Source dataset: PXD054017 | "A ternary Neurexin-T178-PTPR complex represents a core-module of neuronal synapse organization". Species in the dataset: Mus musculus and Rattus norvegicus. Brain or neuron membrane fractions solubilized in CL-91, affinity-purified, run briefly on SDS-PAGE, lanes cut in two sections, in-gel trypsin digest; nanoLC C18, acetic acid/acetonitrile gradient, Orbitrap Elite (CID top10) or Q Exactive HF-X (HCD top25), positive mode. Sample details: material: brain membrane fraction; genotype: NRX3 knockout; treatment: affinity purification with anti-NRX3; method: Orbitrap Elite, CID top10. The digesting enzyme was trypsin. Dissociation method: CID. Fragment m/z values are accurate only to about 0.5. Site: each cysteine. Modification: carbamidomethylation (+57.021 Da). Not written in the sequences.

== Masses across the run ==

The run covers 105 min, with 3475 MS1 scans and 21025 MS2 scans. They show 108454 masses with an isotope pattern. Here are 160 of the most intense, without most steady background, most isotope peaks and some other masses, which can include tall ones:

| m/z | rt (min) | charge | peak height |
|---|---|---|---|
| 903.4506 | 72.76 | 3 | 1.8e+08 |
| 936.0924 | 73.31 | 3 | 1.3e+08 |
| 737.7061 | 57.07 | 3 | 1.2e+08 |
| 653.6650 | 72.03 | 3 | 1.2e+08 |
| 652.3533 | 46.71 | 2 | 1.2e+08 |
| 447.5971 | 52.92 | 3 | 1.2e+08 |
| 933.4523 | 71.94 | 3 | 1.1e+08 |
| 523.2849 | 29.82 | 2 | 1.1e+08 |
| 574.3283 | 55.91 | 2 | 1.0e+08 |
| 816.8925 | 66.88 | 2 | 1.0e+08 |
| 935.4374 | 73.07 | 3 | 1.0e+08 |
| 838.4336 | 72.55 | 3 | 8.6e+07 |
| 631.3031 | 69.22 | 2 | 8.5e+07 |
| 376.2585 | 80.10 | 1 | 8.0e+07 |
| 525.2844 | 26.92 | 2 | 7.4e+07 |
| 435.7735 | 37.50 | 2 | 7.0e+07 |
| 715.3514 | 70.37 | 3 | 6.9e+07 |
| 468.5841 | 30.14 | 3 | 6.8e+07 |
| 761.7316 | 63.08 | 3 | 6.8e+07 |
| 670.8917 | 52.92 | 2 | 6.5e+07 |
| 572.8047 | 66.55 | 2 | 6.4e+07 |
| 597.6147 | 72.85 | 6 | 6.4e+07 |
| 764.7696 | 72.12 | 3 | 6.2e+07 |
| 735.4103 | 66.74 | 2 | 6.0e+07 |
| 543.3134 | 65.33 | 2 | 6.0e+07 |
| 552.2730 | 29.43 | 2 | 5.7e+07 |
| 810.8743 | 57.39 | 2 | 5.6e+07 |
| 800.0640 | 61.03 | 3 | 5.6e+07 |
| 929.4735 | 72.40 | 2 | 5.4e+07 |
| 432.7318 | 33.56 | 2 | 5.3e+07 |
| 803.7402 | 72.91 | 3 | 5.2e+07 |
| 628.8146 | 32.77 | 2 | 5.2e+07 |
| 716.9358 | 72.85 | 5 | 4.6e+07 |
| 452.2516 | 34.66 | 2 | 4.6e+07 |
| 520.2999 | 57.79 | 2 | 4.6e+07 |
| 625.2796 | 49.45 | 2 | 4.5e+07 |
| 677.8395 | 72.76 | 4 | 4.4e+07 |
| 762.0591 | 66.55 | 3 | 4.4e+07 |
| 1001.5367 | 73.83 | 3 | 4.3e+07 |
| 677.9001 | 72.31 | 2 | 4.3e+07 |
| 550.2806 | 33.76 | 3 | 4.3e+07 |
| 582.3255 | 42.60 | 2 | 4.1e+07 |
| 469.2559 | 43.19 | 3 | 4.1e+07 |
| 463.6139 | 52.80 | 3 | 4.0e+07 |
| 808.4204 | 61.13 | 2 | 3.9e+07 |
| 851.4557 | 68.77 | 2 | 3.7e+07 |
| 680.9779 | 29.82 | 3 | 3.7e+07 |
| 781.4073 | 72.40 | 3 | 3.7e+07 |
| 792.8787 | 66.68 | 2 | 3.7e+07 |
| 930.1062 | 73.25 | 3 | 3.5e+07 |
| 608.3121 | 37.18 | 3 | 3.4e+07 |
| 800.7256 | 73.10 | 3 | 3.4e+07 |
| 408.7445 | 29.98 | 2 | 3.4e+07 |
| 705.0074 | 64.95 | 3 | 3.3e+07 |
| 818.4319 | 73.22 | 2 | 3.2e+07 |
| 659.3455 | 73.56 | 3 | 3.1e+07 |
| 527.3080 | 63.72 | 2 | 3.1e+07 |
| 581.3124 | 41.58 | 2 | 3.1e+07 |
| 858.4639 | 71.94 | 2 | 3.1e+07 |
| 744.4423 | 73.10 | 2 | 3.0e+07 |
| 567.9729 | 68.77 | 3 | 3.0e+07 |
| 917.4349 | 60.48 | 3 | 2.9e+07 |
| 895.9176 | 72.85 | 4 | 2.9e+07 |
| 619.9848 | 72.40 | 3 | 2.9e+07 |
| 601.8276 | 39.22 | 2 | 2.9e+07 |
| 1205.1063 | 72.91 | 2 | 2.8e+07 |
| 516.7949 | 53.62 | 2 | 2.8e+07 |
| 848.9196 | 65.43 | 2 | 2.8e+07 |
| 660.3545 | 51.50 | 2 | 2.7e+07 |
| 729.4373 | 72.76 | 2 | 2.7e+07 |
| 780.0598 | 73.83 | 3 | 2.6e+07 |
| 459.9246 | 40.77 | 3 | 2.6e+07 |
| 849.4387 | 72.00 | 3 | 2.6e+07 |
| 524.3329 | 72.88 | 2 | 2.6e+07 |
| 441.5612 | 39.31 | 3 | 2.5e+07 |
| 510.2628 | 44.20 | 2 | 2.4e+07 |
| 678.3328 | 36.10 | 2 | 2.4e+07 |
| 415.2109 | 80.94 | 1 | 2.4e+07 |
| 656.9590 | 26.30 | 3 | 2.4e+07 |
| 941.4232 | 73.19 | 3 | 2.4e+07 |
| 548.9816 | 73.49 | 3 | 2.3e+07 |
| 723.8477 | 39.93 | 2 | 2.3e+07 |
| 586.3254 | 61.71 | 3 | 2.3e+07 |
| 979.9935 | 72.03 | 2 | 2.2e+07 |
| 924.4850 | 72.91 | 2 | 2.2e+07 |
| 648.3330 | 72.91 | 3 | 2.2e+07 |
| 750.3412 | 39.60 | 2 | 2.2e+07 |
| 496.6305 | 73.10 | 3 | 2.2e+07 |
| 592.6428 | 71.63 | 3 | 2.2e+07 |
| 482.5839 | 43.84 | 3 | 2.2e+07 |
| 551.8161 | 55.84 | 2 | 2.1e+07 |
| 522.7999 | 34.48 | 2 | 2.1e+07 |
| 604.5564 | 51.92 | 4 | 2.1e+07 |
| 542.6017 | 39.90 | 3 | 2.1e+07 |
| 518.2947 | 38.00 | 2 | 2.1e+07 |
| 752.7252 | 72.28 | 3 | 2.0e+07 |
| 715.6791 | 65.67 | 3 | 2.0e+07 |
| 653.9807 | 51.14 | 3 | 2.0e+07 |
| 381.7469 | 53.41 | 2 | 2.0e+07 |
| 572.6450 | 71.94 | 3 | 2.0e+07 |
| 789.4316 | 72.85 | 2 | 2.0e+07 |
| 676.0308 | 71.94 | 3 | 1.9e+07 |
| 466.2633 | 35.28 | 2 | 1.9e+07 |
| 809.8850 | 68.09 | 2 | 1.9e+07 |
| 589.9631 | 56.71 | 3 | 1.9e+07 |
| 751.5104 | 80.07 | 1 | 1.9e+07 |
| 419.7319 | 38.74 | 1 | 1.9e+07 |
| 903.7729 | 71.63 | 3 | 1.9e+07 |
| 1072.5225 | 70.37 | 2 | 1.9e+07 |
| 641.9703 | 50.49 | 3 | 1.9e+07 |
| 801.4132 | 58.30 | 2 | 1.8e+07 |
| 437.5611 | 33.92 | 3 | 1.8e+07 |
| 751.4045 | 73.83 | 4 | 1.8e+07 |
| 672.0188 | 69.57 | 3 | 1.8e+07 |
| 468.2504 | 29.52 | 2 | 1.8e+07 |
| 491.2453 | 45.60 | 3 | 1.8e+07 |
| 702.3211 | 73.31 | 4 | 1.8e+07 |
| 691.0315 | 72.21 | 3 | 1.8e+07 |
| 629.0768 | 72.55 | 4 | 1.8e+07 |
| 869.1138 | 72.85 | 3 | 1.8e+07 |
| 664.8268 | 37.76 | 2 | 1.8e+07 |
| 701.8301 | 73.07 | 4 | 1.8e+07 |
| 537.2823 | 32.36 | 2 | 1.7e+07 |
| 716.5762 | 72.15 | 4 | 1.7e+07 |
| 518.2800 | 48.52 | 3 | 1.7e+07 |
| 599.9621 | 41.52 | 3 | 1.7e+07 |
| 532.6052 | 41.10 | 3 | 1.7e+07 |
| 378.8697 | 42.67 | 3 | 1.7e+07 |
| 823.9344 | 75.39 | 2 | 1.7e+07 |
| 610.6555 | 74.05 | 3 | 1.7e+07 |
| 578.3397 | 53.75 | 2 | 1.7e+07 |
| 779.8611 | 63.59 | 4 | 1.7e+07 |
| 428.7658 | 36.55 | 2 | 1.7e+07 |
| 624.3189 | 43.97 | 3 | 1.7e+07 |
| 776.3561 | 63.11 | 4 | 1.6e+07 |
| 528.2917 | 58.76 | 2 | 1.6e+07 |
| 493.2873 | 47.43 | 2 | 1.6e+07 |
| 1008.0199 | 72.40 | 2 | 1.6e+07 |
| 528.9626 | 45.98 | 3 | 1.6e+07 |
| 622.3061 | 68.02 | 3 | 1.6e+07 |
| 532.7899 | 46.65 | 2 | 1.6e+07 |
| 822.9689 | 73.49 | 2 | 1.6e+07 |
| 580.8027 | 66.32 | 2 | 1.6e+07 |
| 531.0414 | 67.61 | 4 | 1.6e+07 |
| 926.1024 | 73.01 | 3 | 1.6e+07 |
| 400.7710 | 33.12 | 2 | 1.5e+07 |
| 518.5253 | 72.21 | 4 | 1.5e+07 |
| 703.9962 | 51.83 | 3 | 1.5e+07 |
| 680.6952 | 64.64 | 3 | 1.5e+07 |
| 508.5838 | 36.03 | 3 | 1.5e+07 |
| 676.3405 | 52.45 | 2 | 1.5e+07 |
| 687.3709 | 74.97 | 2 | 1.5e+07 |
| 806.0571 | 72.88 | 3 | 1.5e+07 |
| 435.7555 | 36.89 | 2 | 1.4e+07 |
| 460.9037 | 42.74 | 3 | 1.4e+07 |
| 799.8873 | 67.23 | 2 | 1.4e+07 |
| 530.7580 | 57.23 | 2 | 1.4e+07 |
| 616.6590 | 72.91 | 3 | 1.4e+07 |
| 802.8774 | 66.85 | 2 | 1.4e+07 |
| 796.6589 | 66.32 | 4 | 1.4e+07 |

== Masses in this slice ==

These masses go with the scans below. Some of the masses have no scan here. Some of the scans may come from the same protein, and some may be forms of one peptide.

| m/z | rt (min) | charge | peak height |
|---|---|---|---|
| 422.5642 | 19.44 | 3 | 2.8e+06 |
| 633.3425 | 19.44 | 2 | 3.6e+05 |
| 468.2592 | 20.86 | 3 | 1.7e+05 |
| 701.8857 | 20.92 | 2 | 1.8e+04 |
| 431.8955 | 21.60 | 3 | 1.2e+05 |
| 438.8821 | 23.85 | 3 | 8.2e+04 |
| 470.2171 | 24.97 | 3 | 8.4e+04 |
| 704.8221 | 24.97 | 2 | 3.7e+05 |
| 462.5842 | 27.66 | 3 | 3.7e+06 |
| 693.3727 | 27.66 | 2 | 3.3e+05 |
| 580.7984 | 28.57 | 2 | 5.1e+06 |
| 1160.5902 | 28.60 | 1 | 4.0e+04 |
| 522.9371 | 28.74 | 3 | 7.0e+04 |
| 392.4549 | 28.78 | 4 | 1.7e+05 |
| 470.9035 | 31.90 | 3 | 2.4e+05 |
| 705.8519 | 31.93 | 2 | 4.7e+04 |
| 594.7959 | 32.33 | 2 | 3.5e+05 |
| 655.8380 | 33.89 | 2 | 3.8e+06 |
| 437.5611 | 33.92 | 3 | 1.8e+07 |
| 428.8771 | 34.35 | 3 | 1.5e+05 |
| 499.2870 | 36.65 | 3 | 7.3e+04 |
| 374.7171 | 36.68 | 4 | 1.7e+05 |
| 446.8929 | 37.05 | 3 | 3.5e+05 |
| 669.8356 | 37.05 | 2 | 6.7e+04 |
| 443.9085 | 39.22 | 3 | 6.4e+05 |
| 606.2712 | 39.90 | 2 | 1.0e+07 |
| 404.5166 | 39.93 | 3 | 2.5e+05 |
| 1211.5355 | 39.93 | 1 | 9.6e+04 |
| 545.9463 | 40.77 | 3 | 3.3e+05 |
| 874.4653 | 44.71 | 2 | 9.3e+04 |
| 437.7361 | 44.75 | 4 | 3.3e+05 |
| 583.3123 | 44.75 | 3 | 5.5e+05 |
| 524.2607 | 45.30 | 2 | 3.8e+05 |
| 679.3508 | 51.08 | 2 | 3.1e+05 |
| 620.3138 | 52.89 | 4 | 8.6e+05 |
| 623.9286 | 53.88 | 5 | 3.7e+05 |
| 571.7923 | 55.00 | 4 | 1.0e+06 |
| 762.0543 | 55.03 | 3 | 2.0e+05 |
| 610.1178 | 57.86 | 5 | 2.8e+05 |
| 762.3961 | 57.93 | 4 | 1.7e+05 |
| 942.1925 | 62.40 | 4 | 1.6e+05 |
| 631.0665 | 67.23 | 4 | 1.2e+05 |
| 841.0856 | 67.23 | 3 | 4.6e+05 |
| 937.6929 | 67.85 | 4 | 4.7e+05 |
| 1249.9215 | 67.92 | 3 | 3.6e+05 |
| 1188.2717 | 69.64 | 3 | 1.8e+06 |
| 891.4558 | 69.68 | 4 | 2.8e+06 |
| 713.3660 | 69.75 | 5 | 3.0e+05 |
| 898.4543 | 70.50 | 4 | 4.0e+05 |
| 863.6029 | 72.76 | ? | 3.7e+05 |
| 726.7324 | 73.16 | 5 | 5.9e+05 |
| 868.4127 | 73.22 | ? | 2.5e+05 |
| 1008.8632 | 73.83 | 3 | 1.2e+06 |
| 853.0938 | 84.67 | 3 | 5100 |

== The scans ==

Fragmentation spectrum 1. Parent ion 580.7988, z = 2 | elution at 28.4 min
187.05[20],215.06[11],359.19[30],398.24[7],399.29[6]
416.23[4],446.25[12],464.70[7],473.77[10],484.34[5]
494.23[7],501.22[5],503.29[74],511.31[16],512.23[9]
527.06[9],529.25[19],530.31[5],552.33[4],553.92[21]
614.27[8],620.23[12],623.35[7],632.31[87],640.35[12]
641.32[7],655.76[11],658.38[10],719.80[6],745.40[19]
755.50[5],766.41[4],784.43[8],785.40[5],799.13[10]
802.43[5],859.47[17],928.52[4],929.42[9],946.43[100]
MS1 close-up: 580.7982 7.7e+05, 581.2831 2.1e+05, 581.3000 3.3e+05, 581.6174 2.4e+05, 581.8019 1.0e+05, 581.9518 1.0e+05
Candidate peptides:
#1 TISNLEGSPSR	99%
Source protein: ERC protein 2 (Erc2, Q6PH08, Mus musculus)
Fragment matches: 187.05: a2 | 215.06: b2 | 359.19: y3 | 398.24: b4-H2O | 416.23: b4 | 446.25: y4 | 464.70: y9-H2O^2 | 473.77: y9^2 | 501.22: a5 | 503.29: y5 | 511.31: b5-H2O | 529.25: b5 | 614.27: y6-H2O | 632.31: y6 | 640.35: b6-H2O | 658.38: b6 | 745.40: y7 | 784.43: b8-H2O | 802.43: b8 | 859.47: y8 | 928.52: y9-H2O | 929.42: y9-NH3 | 946.43: y9

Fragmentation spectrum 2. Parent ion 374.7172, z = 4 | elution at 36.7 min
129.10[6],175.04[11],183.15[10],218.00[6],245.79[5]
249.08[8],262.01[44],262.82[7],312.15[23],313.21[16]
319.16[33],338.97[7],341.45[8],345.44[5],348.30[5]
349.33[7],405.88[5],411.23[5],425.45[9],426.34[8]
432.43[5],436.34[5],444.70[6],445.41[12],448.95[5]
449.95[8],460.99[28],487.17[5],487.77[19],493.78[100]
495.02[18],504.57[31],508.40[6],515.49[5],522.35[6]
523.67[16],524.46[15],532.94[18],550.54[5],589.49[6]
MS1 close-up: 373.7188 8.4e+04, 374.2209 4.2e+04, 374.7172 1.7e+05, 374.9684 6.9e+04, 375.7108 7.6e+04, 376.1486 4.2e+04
Candidate peptides:
#1 QHIEVLKESLTAK	98%
Source protein: ERC protein 2 (Erc2, Q6PH08, Mus musculus) (or a close relative)
Fragment matches: 129.10: y1-H2O | 218.00: y2 | 249.08: b2-NH3 | 319.16: y3 | 432.43: y4 | 445.41: y8^2 | 508.40: b4 | 532.94: b9^2

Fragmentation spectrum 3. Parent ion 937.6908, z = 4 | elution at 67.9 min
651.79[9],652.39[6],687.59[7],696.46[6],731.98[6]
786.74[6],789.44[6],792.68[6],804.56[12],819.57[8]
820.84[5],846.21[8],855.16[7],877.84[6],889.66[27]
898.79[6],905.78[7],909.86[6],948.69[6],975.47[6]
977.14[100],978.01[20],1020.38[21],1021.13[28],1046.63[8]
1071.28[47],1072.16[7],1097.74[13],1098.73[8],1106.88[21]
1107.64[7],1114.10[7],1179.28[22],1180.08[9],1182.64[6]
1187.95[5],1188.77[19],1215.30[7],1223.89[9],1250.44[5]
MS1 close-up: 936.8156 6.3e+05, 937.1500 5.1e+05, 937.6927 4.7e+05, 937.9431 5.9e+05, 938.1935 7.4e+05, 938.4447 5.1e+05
Candidate peptides:
#1 TLSMENIQSLNAAYATSGPMYLSDHEGVASTTYPK	90%
Source protein: ERC protein 2 (Erc2, Q6PH08, Mus musculus)
Fragment matches: 651.79: y18^3 or b12^2 | 789.44: b7 | 804.56: b15^2 | 889.66: b17-H2O^2 | 948.69: y17^2 | 975.47: b19^2 | 977.14: y18^2 | 1020.38: y19^2 | 1071.28: y20^2 | 1097.74: y21-H2O^2 | 1106.88: y21^2 | 1179.28: b22^2 or y22-H2O^2 | 1187.95: y22^2 | 1223.89: y23^2

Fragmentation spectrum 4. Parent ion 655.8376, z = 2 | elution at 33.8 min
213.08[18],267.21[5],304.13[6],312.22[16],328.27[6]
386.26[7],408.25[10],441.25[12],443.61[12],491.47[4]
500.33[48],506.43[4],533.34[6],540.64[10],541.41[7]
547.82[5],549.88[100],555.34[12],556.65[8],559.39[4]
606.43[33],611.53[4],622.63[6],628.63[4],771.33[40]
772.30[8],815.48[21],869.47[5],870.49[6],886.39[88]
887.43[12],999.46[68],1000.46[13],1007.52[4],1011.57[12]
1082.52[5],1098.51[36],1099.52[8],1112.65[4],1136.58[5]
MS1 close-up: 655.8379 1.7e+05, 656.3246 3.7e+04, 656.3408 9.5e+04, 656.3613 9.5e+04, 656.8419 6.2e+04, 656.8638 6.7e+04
Candidate peptides:
#1 VLVLDDTNHER	99%
Source protein: 2',3'-cyclic-nucleotide 3'-phosphodiesterase (Cnp, P16330, Mus musculus)
Fragment matches: 213.08: b2 | 304.13: y2 | 312.22: b3 | 386.26: y6^2 | 408.25: b4-NH3 | 441.25: y3 | 443.61: y7^2 | 500.33: y8^2 | 549.88: y9^2 | 555.34: y4 | 606.43: y10^2 | 771.33: y6 | 772.30: y6+i | 869.47: y7-NH3 | 870.49: b8 | 886.39: y7 | 887.43: y7+i | 999.46: y8 | 1000.46: y8+i | 1007.52: b9 | 1098.51: y9 | 1099.52: y9+i | 1136.58: b10

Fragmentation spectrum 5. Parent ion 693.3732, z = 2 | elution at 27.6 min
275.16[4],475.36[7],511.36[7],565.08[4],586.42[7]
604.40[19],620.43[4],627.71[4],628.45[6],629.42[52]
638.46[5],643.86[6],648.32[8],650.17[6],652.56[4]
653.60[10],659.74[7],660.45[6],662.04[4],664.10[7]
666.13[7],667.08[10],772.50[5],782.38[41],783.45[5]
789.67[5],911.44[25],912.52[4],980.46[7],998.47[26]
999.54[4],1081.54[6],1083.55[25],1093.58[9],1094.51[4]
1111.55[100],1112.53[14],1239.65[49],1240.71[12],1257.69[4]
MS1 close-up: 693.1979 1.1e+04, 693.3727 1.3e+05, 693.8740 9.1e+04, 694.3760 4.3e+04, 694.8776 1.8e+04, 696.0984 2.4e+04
Candidate peptides:
#1 [-17.0265]-QTLNARDESIKK	99%
Source protein: ERC protein 2 (Erc2, Q6PH08, Mus musculus) (or a close relative)
Fragment matches: 275.16: y2 | 475.36: y4 | 511.36: b5 | 586.42: y5-H2O | 604.40: y5 | 782.38: b7 | 783.45: b7+i | 911.44: b8 | 912.52: b8+i | 980.46: b9-H2O | 998.47: b9 | 999.54: b9+i | 1083.55: a10 | 1093.58: b10-H2O | 1111.55: b10 | 1112.53: b10+i | 1239.65: b11 | 1240.71: b11+i | 1257.69: y11-NH3

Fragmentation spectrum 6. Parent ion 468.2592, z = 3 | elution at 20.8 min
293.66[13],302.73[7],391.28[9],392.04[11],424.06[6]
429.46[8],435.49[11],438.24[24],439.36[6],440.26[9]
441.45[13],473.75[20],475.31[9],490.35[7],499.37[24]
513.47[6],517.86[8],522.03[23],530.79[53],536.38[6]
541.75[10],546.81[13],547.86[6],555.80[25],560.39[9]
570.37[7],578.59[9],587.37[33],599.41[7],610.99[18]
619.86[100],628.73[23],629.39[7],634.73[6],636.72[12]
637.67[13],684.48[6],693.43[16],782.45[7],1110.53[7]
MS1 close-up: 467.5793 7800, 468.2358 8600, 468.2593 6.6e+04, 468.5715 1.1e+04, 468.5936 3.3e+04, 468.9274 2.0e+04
Candidate peptides:
#1 QTLNARDESIKK	99%
Source protein: ERC protein 2 (Erc2, Q6PH08, Mus musculus) (or a close relative)
Fragment matches: 302.73: y5^2 | 391.28: b7-H2O^2 | 392.04: y10^3 or b7-NH3^2 | 438.24: y7^2 | 440.26: b4-NH3 | 473.75: y8^2 | 475.31: y4 | 499.37: b9-H2O^2 | 522.03: y9-H2O^2 | 530.79: y9^2 | 555.80: b10-H2O^2 | 587.37: y10^2 | 619.86: b11-H2O^2 | 628.73: b11^2 or y11-H2O^2 | 637.67: y11^2 | 684.48: b6 | 782.45: b7-NH3 | 1110.53: b10-H2O

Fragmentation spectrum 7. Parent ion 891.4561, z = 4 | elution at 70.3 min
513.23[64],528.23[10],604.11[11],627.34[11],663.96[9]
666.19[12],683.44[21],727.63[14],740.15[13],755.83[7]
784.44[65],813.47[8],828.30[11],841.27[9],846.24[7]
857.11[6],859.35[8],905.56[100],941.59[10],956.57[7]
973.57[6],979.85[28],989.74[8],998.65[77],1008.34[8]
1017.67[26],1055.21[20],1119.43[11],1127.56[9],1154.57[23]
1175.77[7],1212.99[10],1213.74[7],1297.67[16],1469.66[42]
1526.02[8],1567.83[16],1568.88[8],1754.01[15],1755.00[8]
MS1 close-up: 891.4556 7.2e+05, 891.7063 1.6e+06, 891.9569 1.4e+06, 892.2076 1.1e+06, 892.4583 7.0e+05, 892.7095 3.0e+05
Candidate peptides:
#1 TAGAQVVLTDQELQLWPSDLDKPSASEGLPPGSR	99%
Source protein: 2',3'-cyclic-nucleotide 3'-phosphodiesterase (Cnp, P16330, Mus musculus)
Fragment matches: 513.23: y5 | 528.23: b6 | 604.11: y18^3 | 627.34: b7 | 663.96: b13^2 | 666.19: y19^3 | 683.44: y7 | 755.83: y15^2 | 784.44: y22^3 or b15^2 | 857.11: y17^2 | 905.56: y18^2 | 956.57: b10 | 979.85: y27^3 | 998.65: y19^2 | 1055.21: y20^2 | 1119.43: y21^2 | 1154.57: y12 | 1175.77: y22^2 | 1213.74: b12 | 1469.66: b28^2 | 1526.02: b29^2 | 1567.83: b15 or y29^2 | 1754.01: b16 | 1755.00: b16+i

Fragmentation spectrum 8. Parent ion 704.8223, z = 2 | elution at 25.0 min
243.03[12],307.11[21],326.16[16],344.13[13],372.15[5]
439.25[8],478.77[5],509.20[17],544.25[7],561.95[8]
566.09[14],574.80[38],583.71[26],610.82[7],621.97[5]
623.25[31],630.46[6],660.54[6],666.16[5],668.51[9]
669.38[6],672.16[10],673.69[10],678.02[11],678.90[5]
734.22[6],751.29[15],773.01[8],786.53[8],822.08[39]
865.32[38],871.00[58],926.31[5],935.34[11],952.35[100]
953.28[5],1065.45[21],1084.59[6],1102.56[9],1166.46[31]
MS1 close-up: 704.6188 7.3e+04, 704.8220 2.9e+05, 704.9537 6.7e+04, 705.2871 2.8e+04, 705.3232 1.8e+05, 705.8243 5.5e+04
Candidate peptides:
#1 LETLSNQNSDCK	99%
Source protein: ERC protein 2 (Erc2, Q6PH08, Mus musculus)
Fragment matches: 243.03: b2 | 307.11: y2 | 326.16: b3-H2O | 344.13: b3 | 439.25: b4-H2O | 509.20: y4 | 544.25: b5 | 574.80: y10-H2O^2 | 583.71: y10^2 | 623.25: y5 | 734.22: y6-NH3 | 751.29: y6 | 786.53: b7 | 865.32: y7 | 935.34: y8-NH3 | 952.35: y8 | 953.28: y8+i | 1065.45: y9 | 1084.59: b10-H2O | 1102.56: b10 | 1166.46: y10

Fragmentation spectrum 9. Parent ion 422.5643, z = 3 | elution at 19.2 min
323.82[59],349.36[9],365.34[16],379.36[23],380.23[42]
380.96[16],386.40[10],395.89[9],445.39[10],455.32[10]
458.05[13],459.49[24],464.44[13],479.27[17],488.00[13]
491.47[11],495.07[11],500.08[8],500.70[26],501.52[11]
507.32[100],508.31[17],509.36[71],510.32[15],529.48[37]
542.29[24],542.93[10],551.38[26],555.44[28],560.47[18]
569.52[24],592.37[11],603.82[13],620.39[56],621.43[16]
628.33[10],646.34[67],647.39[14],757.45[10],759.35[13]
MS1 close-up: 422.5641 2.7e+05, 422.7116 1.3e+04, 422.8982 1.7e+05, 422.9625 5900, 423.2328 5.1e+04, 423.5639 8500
Candidate peptides:
#1 RPPGVLHCTTK	99%
Source protein: 2',3'-cyclic-nucleotide 3'-phosphodiesterase (Cnp, P16330, Mus musculus)
Fragment matches: 323.82: y5^2 | 349.36: y3 | 379.36: b7^2 | 380.23: y6^2 | 459.49: b8^2 | 509.36: y4 | 510.32: y4+i | 555.44: y10^2 | 560.47: b10^2 | 620.39: b6 | 621.43: b6+i | 646.34: y5 | 647.39: y5+i | 757.45: b7 | 759.35: y6

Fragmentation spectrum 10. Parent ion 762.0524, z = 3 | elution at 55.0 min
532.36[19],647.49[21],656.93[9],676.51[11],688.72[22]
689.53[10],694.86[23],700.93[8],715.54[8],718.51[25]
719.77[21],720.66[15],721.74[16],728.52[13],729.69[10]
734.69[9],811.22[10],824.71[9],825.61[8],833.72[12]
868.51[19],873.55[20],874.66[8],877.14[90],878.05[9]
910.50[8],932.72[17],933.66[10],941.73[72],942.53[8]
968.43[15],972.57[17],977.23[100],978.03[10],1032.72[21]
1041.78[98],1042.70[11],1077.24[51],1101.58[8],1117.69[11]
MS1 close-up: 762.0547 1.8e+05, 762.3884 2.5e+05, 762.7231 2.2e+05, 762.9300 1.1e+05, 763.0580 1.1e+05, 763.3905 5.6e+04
Candidate peptides:
#1 MAEAESQVSHLEVILDQKEK	99%
Source protein: ERC protein 2 (Erc2, Q6PH08, Mus musculus)
Fragment matches: 532.36: y4 | 647.49: y5 | 656.93: b12^2 | 676.51: y11^2 | 833.72: y14^2 | 873.55: y7 | 874.66: y7+i | 877.14: y15^2 or b16^2 | 941.73: y16^2 | 972.57: y8 | 977.23: y17^2 | 1041.78: y18^2 | 1077.24: y19^2 | 1101.58: y9

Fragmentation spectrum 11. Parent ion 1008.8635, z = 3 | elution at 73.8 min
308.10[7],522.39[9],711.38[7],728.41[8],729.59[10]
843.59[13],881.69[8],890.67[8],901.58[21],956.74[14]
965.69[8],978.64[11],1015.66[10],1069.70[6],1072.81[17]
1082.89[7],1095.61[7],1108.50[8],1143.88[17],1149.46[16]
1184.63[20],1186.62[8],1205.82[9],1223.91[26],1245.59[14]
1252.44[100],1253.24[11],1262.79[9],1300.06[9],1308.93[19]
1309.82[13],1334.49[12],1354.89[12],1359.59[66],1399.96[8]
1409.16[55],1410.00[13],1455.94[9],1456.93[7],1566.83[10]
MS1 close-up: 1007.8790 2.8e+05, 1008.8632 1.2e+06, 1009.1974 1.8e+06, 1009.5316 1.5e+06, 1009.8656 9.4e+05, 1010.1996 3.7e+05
Candidate peptides: no confident match

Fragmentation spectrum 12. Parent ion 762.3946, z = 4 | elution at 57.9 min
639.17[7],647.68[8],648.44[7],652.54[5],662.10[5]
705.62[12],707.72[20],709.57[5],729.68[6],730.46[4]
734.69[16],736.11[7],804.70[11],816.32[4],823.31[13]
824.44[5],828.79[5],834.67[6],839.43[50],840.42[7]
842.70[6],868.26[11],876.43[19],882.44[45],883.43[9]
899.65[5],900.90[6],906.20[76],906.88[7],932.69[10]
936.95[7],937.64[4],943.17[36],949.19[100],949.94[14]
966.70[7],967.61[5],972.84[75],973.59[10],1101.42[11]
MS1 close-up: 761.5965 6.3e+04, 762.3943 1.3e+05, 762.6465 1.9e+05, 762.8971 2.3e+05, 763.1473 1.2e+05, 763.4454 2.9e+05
Candidate peptides:
#1 MAEAESQVSHLEVILDQKEKENIHLR	90%
Source protein: ERC protein 2 (Erc2, Q6PH08, Mus musculus)
Fragment matches: 652.54: y5 | 705.62: y11^2 or y17^3 | 734.69: y18^3 | 839.43: y21^3 | 868.26: y14^2 or b16-H2O^2 | 882.44: y22^3 | 906.20: y23^3 | 932.69: y15^2 | 949.19: y24^3 | 972.84: y25^3 | 1101.42: y18^2

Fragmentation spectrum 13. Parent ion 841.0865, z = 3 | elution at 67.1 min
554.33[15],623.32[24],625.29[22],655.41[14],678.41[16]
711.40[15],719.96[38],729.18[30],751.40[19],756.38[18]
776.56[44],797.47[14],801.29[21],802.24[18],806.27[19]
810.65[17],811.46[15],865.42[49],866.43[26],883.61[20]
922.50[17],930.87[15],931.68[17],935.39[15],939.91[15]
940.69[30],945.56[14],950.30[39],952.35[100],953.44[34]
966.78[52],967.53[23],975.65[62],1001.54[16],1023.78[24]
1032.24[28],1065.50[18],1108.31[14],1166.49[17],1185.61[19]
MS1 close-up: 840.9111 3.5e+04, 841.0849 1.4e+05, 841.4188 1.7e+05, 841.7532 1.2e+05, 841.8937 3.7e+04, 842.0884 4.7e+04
Against scan 8, the neutral mass is about 1112.61 Da heavier. The peaks in common include scan 8's y5, y6, y7, y8, y9 and y10.
Candidate peptides:
#1 ESELLALQTKLETLSNQNSDCK	99%
Source protein: ERC protein 2 (Erc2, Q6PH08, Mus musculus)
Fragment matches: 554.33: b5-H2O | 623.32: y5 | 625.29: b6-H2O | 678.41: b12^2 | 719.96: b13-H2O^2 | 729.18: b13^2 | 751.40: y6 | 756.38: b7 | 776.56: b14-H2O^2 | 865.42: y7 | 866.43: y7+i | 883.61: y15^2 | 935.39: y8-NH3 | 939.91: y16^2 | 950.30: b17^2 | 952.35: y8 | 953.44: y8+i | 967.53: b9-H2O | 975.65: y17^2 | 1032.24: y18^2 | 1065.50: y9 | 1108.31: b20^2 | 1166.49: y10

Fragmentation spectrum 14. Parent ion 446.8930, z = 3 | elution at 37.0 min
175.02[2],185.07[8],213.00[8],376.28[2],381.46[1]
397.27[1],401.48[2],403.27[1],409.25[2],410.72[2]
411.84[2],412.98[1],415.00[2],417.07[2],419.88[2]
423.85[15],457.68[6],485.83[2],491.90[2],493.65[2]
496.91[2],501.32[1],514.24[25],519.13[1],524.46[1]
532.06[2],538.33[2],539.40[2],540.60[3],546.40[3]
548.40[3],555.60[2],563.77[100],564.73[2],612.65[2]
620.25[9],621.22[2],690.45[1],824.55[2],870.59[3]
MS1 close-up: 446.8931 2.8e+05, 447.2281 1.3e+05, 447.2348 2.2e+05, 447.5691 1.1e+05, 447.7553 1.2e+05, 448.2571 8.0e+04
Relative to scan 4, this peptide measures about 28.00 Da heavier. Shifted by that mass, divided by the ion's charge: that scan's y7^2 to 457.68, y8^2 to 514.24, y9^2 to 563.77, y10^2 to 620.25.
Candidate peptides:
#1 VLVLDDT[+27.9949]NHER	85%
Source protein: 2',3'-cyclic-nucleotide 3'-phosphodiesterase (Cnp, P16330, Mus musculus)
Fragment matches: 457.68: y7^2 | 514.24: y8^2 | 538.33: y4-NH3 | 540.60: b5 | 563.77: y9^2 | 620.25: y10^2

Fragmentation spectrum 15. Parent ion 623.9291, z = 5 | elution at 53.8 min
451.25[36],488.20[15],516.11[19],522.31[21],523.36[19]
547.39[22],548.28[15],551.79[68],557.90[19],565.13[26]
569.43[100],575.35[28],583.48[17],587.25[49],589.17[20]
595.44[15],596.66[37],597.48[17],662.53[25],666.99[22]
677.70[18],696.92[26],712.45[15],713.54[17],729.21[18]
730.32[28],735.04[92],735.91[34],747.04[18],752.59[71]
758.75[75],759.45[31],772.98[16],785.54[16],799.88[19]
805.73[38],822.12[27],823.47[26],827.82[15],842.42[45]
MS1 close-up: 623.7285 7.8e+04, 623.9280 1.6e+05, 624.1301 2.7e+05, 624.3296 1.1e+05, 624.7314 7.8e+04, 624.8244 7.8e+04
Candidate peptides: no confident match

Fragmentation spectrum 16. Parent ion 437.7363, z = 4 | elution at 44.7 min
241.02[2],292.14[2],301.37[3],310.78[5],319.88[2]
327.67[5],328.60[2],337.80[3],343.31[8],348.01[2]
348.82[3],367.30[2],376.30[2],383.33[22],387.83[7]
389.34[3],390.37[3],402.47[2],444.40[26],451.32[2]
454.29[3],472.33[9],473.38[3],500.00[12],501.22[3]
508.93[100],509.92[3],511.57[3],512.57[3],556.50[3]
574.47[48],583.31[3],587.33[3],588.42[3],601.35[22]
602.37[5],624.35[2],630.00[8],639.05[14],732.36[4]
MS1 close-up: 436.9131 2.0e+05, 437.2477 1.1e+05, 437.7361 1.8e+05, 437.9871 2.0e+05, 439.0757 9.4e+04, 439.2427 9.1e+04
Candidate peptides:
#1 KTLEEMELRIETQK	99%
Source protein: ERC protein 2 (Erc2, Q6PH08, Mus musculus) (or a close relative)
Fragment matches: 343.31: b3 | 376.30: y3 | 383.33: y9^3 | 444.40: y7^2 | 454.29: b4-H2O | 472.33: b4 | 473.38: b4+i | 500.00: y8-H2O^2 | 508.93: y8^2 | 574.47: y9^2 | 583.31: b5-H2O | 601.35: b5 | 602.37: b5+i | 639.05: y10^2 | 732.36: b6

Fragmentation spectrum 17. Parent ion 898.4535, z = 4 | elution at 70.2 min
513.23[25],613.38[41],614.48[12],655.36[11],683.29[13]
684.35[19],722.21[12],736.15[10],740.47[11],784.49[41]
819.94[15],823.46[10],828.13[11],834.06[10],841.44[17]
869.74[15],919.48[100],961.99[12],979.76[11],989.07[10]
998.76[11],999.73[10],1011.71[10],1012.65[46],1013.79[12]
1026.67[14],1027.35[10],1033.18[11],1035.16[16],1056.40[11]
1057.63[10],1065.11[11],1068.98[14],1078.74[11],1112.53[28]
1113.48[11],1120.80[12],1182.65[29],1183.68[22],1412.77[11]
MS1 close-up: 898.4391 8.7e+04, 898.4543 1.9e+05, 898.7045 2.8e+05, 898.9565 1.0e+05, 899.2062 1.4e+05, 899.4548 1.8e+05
Candidate peptides:
#1 TAGAQVVLTDQELQLWPSDLDKPSAS[+27.9949]EGLPPGSR	20%
#2 TAGAQVVLTDQELQLWPSDLDKPS[+27.9949]ASEGLPPGSR	15%
Same sequence; the site is what is uncertain.
Source protein: 2',3'-cyclic-nucleotide 3'-phosphodiesterase (Cnp, P16330, Mus musculus), if the peptide is right
Fragment matches for the leading candidate: 513.23: y5 | 613.38: y18^3 | 683.29: y7 | 740.47: b8 | 784.49: b15^2 | 823.46: b9-H2O | 841.44: b9 | 919.48: y18^2 | 989.07: y27^3 | 1012.65: y19^2 | 1027.35: b19^2 | 1068.98: y20^2 | 1182.65: y12 | 1183.68: y12+i

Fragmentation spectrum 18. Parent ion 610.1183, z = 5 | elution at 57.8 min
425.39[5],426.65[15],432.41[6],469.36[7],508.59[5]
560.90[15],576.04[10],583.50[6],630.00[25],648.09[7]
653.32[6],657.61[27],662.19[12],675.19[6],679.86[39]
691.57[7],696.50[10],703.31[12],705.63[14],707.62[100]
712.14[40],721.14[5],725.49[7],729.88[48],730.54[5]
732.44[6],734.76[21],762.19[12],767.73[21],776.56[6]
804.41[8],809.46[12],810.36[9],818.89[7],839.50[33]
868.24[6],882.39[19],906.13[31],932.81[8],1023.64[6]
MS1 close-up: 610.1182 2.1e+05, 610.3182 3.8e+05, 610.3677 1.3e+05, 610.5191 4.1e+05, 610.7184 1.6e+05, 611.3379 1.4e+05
The same neutral mass as scan 12, at another charge and at about the same time. Shared peaks include that scan's y18^3, y21^3, y22^3 and y23^3.
Candidate peptides:
#1 MAEAESQVSHLEVILDQKEKENIHLR	99%
Source protein: ERC protein 2 (Erc2, Q6PH08, Mus musculus)
Fragment matches: 425.39: y3 | 705.63: y17^3 or y11^2 | 734.76: y18^3 | 767.73: y19^3 | 809.46: y13-H2O^2 | 839.50: y21^3 | 882.39: y22^3 | 906.13: y23^3

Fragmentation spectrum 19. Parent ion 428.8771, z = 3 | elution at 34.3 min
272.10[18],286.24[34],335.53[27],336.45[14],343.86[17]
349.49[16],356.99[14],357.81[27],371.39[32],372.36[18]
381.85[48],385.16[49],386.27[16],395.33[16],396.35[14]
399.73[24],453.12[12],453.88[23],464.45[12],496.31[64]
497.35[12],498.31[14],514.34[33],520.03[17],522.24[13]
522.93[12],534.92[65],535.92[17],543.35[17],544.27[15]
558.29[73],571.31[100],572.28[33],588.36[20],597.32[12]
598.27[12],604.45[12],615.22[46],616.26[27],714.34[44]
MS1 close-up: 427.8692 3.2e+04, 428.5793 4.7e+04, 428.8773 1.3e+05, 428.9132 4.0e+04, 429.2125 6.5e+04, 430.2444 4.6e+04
Candidate peptides:
#1 GGS[+27.9949]QGEAVGELPR	50%
#2 [+27.9949]-GGSQGEAVGELPR	35%
Same sequence; the site is what is uncertain.
Source protein: 2',3'-cyclic-nucleotide 3'-phosphodiesterase (Cnp, P16330, Mus musculus)
Fragment matches for the leading candidate: 272.10: y2 | 286.24: y5^2 | 357.81: b8^2 | 371.39: y7^2 | 385.16: y3 | 464.45: y9^2 | 514.34: y4 | 571.31: y5 | 572.28: y5+i | 615.22: b7 | 714.34: b8

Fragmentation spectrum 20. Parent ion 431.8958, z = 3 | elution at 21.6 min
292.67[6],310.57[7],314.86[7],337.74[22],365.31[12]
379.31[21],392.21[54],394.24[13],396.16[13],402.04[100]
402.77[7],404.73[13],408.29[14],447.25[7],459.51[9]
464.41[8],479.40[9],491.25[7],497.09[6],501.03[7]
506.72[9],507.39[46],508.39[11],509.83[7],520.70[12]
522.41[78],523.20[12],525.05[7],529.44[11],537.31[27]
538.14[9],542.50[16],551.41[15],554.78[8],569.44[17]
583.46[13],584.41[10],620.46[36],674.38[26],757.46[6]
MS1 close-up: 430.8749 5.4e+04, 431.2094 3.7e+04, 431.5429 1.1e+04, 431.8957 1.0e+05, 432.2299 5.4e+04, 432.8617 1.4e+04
Relative to scan 9, the neutral mass is about 27.99 Da heavier. Shared peaks include scan 9's b6, b7, b7^2 and b8^2. Shifted by that mass, divided by the ion's charge: scan 9's y4 to 537.31, y5 to 674.38, y5^2 to 337.74, y6^2 to 394.24, y10^2 to 569.44.
Candidate peptides:
#1 RPPGVLHCTT[+27.9949]K	70%
#2 RPPGVLHCT[+27.9949]TK	20%
Same sequence; the site is what is uncertain.
Source protein: 2',3'-cyclic-nucleotide 3'-phosphodiesterase (Cnp, P16330, Mus musculus)
Fragment matches for the leading candidate: 337.74: y5^2 | 379.31: b7^2 | 394.24: y6^2 | 408.29: b4 | 459.51: b8^2 | 507.39: b5 | 508.39: b5+i | 509.83: b9^2 | 520.70: y9^2 | 537.31: y4 | 538.14: y4+i | 569.44: y10^2 | 620.46: b6 | 674.38: y5 | 757.46: b7

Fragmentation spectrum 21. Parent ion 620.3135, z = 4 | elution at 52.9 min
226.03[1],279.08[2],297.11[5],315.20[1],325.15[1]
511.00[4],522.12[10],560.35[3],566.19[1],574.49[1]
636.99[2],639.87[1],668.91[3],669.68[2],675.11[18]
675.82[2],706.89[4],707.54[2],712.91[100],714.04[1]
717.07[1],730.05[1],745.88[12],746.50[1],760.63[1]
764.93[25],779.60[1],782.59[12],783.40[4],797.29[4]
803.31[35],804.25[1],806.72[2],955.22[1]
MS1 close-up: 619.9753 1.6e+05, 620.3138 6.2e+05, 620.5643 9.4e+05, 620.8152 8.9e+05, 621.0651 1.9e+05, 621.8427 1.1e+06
Candidate peptides:
#1 AN[+0.9840]GVLNTEDREEEIKQIEVYK	70%
#2 ANGVLN[+0.9840]TEDREEEIKQIEVYK	15%
Same sequence; the site is what is uncertain.
Source protein: ERC protein 2 (Erc2, Q6PH08, Mus musculus)
Fragment matches for the leading candidate: 511.00: y8^2 | 522.12: y12^3 | 560.35: y13^3 | 675.11: y16^3 | 712.91: y17^3 | 745.88: y18^3 | 764.93: y19^3 | 782.59: y12^2 | 803.31: y20^3

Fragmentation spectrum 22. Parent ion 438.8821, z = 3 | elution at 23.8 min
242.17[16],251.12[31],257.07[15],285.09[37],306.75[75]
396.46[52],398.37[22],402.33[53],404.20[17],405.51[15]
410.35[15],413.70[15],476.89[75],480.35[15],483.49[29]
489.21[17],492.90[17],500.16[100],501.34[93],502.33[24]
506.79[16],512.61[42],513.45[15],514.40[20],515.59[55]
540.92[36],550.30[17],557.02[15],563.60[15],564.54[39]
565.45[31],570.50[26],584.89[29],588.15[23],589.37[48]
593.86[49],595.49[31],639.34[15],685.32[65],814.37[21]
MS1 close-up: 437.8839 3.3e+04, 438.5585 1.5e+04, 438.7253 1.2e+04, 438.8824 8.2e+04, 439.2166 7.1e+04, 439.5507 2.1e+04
Candidate peptides:
#1 HFIS[+27.9949]GDEPKEK	90%
Source protein: 2',3'-cyclic-nucleotide 3'-phosphodiesterase (Cnp, P16330, Mus musculus)
Fragment matches: 257.07: a2 or b4^2 | 285.09: b2 | 306.75: y8^3 or y5-H2O^2 | 398.37: b3 | 404.20: y3 | 501.34: y4 | 502.33: y4+i | 506.79: y9-H2O^2 | 515.59: y9^2 | 584.89: b10^2 | 589.37: y10^2 | 685.32: b6 | 814.37: b7

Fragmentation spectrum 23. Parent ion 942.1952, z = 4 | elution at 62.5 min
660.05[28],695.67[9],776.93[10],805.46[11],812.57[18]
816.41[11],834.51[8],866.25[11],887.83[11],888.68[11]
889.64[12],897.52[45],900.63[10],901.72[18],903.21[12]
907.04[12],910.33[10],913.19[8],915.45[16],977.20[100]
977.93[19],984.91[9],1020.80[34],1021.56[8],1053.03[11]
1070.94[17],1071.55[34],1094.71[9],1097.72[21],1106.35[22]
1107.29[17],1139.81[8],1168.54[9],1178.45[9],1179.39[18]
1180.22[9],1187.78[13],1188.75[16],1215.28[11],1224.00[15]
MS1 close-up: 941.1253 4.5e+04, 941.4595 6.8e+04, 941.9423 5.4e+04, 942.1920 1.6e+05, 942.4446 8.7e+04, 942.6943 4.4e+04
Candidate peptides:
#1 TLSM[+15.9949]ENIQSLNAAYATSGPMYLSDHEGVASTTYPK selected as M+2	85%
Source protein: ERC protein 2 (Erc2, Q6PH08, Mus musculus)
Fragment matches: 805.46: b7 | 834.51: y15^2 | 897.52: b17-H2O^2 | 915.45: b8-H2O or y26^3 | 977.20: y18^2 | 1020.80: y19^2 | 1070.94: y20^2

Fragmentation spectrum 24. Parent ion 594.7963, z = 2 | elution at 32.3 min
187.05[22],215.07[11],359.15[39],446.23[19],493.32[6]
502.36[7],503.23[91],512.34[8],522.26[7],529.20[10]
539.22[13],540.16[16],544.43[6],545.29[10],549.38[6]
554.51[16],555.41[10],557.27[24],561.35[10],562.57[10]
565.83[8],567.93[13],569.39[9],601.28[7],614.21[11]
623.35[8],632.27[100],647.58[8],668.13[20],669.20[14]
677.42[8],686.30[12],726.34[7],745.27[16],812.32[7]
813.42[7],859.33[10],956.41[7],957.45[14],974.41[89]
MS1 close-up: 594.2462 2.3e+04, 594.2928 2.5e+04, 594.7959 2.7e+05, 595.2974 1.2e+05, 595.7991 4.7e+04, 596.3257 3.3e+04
Candidate peptides: no confident match

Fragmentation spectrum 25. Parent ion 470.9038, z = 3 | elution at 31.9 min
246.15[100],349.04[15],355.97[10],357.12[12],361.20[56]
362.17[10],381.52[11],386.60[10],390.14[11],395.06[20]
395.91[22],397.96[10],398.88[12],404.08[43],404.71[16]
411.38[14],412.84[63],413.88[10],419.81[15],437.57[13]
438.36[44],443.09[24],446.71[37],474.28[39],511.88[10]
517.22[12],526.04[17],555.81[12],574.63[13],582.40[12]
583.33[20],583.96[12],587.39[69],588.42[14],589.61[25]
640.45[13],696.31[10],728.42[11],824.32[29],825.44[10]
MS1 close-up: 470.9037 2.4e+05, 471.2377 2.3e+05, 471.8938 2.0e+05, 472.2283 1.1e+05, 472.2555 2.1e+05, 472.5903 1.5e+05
Candidate peptides:
#1 VSHEENQLLDAR	99%
Source protein: a variant or close relative of ERC protein 2 (Erc2, Q6PH08, Mus musculus)
Fragment matches: 246.15: y2 | 361.20: y3 | 362.17: y3+i | 412.84: b7^2 | 474.28: y4 | 526.04: b9^2 | 582.40: b5 | 583.33: b10^2 | 587.39: y5 | 588.42: y5+i | 696.31: b6 | 824.32: b7 | 825.44: b7+i

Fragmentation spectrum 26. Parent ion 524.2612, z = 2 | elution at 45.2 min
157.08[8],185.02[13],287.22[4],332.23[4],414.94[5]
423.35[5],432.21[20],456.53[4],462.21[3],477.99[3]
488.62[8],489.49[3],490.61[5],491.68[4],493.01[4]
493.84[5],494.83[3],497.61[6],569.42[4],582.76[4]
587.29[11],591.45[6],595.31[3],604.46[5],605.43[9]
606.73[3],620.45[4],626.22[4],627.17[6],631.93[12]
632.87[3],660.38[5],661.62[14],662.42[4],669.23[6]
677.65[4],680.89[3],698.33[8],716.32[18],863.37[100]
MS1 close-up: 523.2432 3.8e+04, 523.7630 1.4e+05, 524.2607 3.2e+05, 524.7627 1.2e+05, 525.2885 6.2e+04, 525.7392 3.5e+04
Candidate peptides:
#1 AIFT[+27.9949]GYYGK	90%
Source protein: 2',3'-cyclic-nucleotide 3'-phosphodiesterase (Cnp, P16330, Mus musculus)
Fragment matches: 157.08: a2 | 185.02: b2 | 332.23: b3 | 432.21: y7^2 | 488.62: y8^2 | 587.29: y5 | 698.33: y6-H2O | 716.32: y6 | 863.37: y7

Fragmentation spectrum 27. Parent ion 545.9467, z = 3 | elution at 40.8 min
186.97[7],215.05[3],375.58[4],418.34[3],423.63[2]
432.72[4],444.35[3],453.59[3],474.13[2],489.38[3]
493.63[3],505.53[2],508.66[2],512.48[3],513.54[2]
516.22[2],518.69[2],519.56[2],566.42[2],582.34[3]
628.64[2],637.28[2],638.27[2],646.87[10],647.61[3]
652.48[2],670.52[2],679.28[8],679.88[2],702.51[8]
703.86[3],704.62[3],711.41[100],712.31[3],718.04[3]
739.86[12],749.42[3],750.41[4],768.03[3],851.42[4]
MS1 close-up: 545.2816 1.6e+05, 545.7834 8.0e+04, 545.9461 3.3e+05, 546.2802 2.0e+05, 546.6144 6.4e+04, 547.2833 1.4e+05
Candidate peptides:
#1 TLEEM[+15.9949]ELRIETQK	99%
Source protein: ERC protein 2 (Erc2, Q6PH08, Mus musculus) (or a close relative)
Fragment matches: 215.05: b2 | 444.35: y7^2 | 582.34: y9^2 | 646.87: y10^2 | 711.41: y11^2 | 749.42: b6 | 768.03: y12^2

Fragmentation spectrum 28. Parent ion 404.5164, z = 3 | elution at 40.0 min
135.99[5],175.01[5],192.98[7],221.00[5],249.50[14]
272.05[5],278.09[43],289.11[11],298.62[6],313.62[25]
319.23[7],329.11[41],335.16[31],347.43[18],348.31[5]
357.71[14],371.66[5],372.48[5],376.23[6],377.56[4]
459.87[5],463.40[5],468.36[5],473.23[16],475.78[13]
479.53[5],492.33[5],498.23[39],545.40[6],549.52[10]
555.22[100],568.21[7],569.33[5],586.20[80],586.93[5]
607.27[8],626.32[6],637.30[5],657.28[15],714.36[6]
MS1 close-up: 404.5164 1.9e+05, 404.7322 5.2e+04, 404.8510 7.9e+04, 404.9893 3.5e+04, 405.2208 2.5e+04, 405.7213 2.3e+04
Candidate peptides:
#1 LDEDLAGYCR	99%
Source protein: 2',3'-cyclic-nucleotide 3'-phosphodiesterase (Cnp, P16330, Mus musculus)
Fragment matches: 135.99: immonium Y | 249.50: y3^2 | 278.09: y4^2 | 313.62: y5^2 | 329.11: b6^2 | 335.16: y2 | 357.71: b7^2 | 473.23: b4 | 492.33: y8^2 | 498.23: y3 | 549.52: y9^2 | 555.22: y4 | 586.20: b5 | 626.32: y5 | 657.28: b6 | 714.36: b7

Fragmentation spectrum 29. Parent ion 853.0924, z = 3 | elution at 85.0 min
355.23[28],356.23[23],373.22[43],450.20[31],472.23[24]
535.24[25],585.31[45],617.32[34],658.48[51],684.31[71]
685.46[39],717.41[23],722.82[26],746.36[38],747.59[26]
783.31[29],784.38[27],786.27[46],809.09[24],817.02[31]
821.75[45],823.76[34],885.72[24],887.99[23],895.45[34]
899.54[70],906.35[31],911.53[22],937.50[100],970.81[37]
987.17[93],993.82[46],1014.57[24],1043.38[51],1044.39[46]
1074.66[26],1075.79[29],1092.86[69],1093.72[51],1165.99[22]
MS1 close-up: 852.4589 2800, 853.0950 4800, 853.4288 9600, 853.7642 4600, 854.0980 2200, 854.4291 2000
Candidate peptides:
#1 LDQLFEMADQYQ[+0.9840]YQVVLVEPK	50%
#2 LDQLFEMADQ[+0.9840]YQYQVVLVEPK	40%
Same sequence; the site is what is uncertain.
Source protein: 2',3'-cyclic-nucleotide 3'-phosphodiesterase (Cnp, P16330, Mus musculus)
Fragment matches for the leading candidate: 355.23: y3-H2O | 373.22: y3 | 472.23: y4 | 585.31: y5 | 617.32: b5 | 684.31: y6 | 685.46: y6+i | 746.36: b6 | 823.76: b13^2 | 887.99: b14^2 | 906.35: y15^2 | 911.53: y8 | 937.50: b15^2 | 970.81: y16^2 | 987.17: b16^2 | 1043.38: b17^2 | 1074.66: y9 | 1092.86: b18^2

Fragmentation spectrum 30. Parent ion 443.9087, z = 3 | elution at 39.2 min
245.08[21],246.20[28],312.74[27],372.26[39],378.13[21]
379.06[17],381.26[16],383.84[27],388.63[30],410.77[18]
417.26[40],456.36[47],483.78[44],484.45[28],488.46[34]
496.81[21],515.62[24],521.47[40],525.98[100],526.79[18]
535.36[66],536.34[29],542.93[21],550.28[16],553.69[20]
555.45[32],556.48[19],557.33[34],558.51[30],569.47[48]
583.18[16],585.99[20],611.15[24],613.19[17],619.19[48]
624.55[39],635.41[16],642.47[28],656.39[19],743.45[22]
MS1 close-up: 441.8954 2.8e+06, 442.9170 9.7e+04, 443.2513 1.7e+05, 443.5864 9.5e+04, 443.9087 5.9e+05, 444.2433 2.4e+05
Candidate peptides: no reliable match

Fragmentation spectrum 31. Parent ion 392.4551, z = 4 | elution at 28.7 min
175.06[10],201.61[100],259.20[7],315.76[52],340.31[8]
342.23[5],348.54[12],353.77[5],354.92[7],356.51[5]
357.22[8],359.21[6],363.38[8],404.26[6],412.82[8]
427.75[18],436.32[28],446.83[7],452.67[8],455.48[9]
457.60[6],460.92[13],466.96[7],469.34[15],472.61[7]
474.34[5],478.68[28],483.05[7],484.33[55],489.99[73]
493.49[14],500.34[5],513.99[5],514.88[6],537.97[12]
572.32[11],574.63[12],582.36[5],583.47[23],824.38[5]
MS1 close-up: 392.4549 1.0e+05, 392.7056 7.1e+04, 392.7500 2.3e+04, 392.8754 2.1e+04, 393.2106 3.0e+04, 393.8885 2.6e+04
Compared with scan 25, the neutral mass is about 156.10 Da heavier. Recurring here: scan 25's b5, b7, b7^2 and b10^2.
Candidate peptides:
#1 VSHEENQLLDARR	99%
Source protein: a variant or close relative of ERC protein 2 (Erc2, Q6PH08, Mus musculus)
Fragment matches: 175.06: y1 | 201.61: y3^2 | 259.20: y4^2 | 315.76: y5^2 | 348.54: b6^2 | 412.82: b7^2 | 427.75: y7-NH3^2 or y7-H2O^2 | 436.32: y7^2 | 469.34: b8^2 | 489.99: y12^3 | 493.49: y8^2 | 500.34: y4-NH3 | 574.63: b10-H2O^2 or b10-NH3^2 | 582.36: b5 | 583.47: b10^2 | 824.38: b7

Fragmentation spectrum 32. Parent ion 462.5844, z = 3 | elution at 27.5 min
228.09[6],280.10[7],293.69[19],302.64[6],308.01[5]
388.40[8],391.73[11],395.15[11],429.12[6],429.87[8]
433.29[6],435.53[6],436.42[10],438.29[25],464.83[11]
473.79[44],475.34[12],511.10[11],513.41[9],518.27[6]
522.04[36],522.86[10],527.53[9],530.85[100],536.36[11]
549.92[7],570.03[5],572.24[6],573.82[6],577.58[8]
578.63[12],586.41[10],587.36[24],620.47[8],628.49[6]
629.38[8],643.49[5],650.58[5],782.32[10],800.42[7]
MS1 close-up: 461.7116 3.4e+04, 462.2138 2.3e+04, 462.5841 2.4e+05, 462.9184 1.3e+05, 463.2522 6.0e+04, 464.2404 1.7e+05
The same neutral mass as scan 5, at another charge and at about the same time. Recurring here: that scan's b5, b7 and y4.
Candidate peptides:
#1 [-17.0265]-QTLNARDESIKK	99%
Source protein: ERC protein 2 (Erc2, Q6PH08, Mus musculus) (or a close relative)
Fragment matches: 302.64: y5^2 | 388.40: y3 | 391.73: b7^2 | 438.29: y7^2 | 464.83: y8-H2O^2 | 473.79: y8^2 | 475.34: y4 | 511.10: b5 | 522.04: y9-H2O^2 | 530.85: y9^2 | 586.41: y5-H2O | 587.36: y10^2 or y5-NH3 | 620.47: b11^2 | 782.32: b7

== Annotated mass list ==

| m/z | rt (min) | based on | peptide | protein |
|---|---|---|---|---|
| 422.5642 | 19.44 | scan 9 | RPPGVLHCTTK | Cnp |
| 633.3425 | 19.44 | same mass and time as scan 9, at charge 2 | RPPGVLHCTTK | Cnp |
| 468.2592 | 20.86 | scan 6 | QTLNARDESIKK | Erc2 (or a close relative) |
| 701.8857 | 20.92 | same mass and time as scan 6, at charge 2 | QTLNARDESIKK | Erc2 (or a close relative) |
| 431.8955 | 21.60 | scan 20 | RPPGVLHCTT[+27.9949]K (site uncertain) | Cnp |
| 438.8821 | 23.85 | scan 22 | HFIS[+27.9949]GDEPKEK | Cnp |
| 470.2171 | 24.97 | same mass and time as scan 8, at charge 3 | LETLSNQNSDCK | Erc2 |
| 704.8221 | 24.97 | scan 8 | LETLSNQNSDCK | Erc2 |
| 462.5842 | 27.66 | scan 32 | [-17.0265]-QTLNARDESIKK | Erc2 (or a close relative) |
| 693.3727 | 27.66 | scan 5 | [-17.0265]-QTLNARDESIKK | Erc2 (or a close relative) |
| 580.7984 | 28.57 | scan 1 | TISNLEGSPSR | Erc2 |
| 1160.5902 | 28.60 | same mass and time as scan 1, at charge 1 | TISNLEGSPSR | Erc2 |
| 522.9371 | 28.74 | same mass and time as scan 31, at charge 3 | VSHEENQLLDARR | a variant or close relative of Erc2 |
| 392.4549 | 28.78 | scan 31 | VSHEENQLLDARR | a variant or close relative of Erc2 |
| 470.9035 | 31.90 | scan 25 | VSHEENQLLDAR | a variant or close relative of Erc2 |
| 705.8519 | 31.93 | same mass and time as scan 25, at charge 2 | VSHEENQLLDAR | a variant or close relative of Erc2 |
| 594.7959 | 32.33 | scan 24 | unlabelled | - |
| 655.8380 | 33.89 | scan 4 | VLVLDDTNHER | Cnp |
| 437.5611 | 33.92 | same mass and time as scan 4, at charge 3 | VLVLDDTNHER | Cnp |
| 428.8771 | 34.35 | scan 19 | GGS[+27.9949]QGEAVGELPR (site uncertain) | Cnp |
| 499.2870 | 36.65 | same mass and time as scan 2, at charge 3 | QHIEVLKESLTAK | Erc2 (or a close relative) |
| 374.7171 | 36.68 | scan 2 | QHIEVLKESLTAK | Erc2 (or a close relative) |
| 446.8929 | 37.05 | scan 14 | VLVLDDT[+27.9949]NHER | Cnp |
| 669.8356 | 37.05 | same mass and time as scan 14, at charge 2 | VLVLDDT[+27.9949]NHER | Cnp |
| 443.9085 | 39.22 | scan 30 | unlabelled | - |
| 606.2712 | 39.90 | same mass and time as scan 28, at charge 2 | LDEDLAGYCR | Cnp |
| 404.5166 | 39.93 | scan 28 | LDEDLAGYCR | Cnp |
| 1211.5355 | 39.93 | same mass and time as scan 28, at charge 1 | LDEDLAGYCR | Cnp |
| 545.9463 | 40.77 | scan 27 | TLEEM[+15.9949]ELRIETQK | Erc2 (or a close relative) |
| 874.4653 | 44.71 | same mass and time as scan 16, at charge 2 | KTLEEMELRIETQK | Erc2 (or a close relative) |
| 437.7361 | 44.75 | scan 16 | KTLEEMELRIETQK | Erc2 (or a close relative) |
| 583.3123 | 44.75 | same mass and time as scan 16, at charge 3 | KTLEEMELRIETQK | Erc2 (or a close relative) |
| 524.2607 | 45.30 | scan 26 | AIFT[+27.9949]GYYGK | Cnp |
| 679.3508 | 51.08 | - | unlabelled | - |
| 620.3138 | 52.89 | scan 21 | AN[+0.9840]GVLNTEDREEEIKQIEVYK (site uncertain) | Erc2 |
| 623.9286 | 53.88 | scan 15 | unlabelled | - |
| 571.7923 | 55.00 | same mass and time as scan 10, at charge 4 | MAEAESQVSHLEVILDQKEK | Erc2 |
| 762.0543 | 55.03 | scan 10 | MAEAESQVSHLEVILDQKEK | Erc2 |
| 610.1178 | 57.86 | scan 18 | MAEAESQVSHLEVILDQKEKENIHLR | Erc2 |
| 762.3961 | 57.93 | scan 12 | MAEAESQVSHLEVILDQKEKENIHLR | Erc2 |
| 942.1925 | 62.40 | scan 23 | TLSM[+15.9949]ENIQSLNAAYATSGPMYLSDHEGVASTTYPK selected as M+2 | Erc2 |
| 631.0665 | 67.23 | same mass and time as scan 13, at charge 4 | ESELLALQTKLETLSNQNSDCK | Erc2 |
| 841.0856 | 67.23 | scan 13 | ESELLALQTKLETLSNQNSDCK | Erc2 |
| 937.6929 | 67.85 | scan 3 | TLSMENIQSLNAAYATSGPMYLSDHEGVASTTYPK | Erc2 |
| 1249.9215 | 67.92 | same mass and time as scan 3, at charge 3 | TLSMENIQSLNAAYATSGPMYLSDHEGVASTTYPK | Erc2 |
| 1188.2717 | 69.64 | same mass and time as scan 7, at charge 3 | TAGAQVVLTDQELQLWPSDLDKPSASEGLPPGSR | Cnp |
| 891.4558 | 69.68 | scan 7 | TAGAQVVLTDQELQLWPSDLDKPSASEGLPPGSR | Cnp |
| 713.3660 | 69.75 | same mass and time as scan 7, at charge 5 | TAGAQVVLTDQELQLWPSDLDKPSASEGLPPGSR | Cnp |
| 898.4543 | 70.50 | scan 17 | TAGAQVVLTDQELQLWPSDLDKPSAS[+27.9949]EGLPPGSR (only a guess) | Cnp, if the peptide is right |
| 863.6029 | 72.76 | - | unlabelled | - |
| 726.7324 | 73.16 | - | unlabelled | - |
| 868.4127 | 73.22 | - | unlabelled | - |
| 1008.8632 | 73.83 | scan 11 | unlabelled | - |
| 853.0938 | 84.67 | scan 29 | LDQLFEMADQYQ[+0.9840]YQVVLVEPK (site uncertain) | Cnp |

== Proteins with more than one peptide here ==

- Scans 1, 2, 3, 5, 6, 8, 10, 12, 13, 16, 18, 21, 23, 25, 27, 31 and 32: 13 peptides of ERC protein 2 (Erc2, Q6PH08, Mus musculus) or of its close relatives.
- Scans 4, 7, 9, 14, 19, 20, 22, 26, 28 and 29: 8 peptides of 2',3'-cyclic-nucleotide 3'-phosphodiesterase (Cnp, P16330, Mus musculus). These scans cover residues 103-112, 117-127, 130-150, 224-234, 244-254, 294-327, 356-368 and 391-399 of its 420 residues. Scan 17 may belong here too.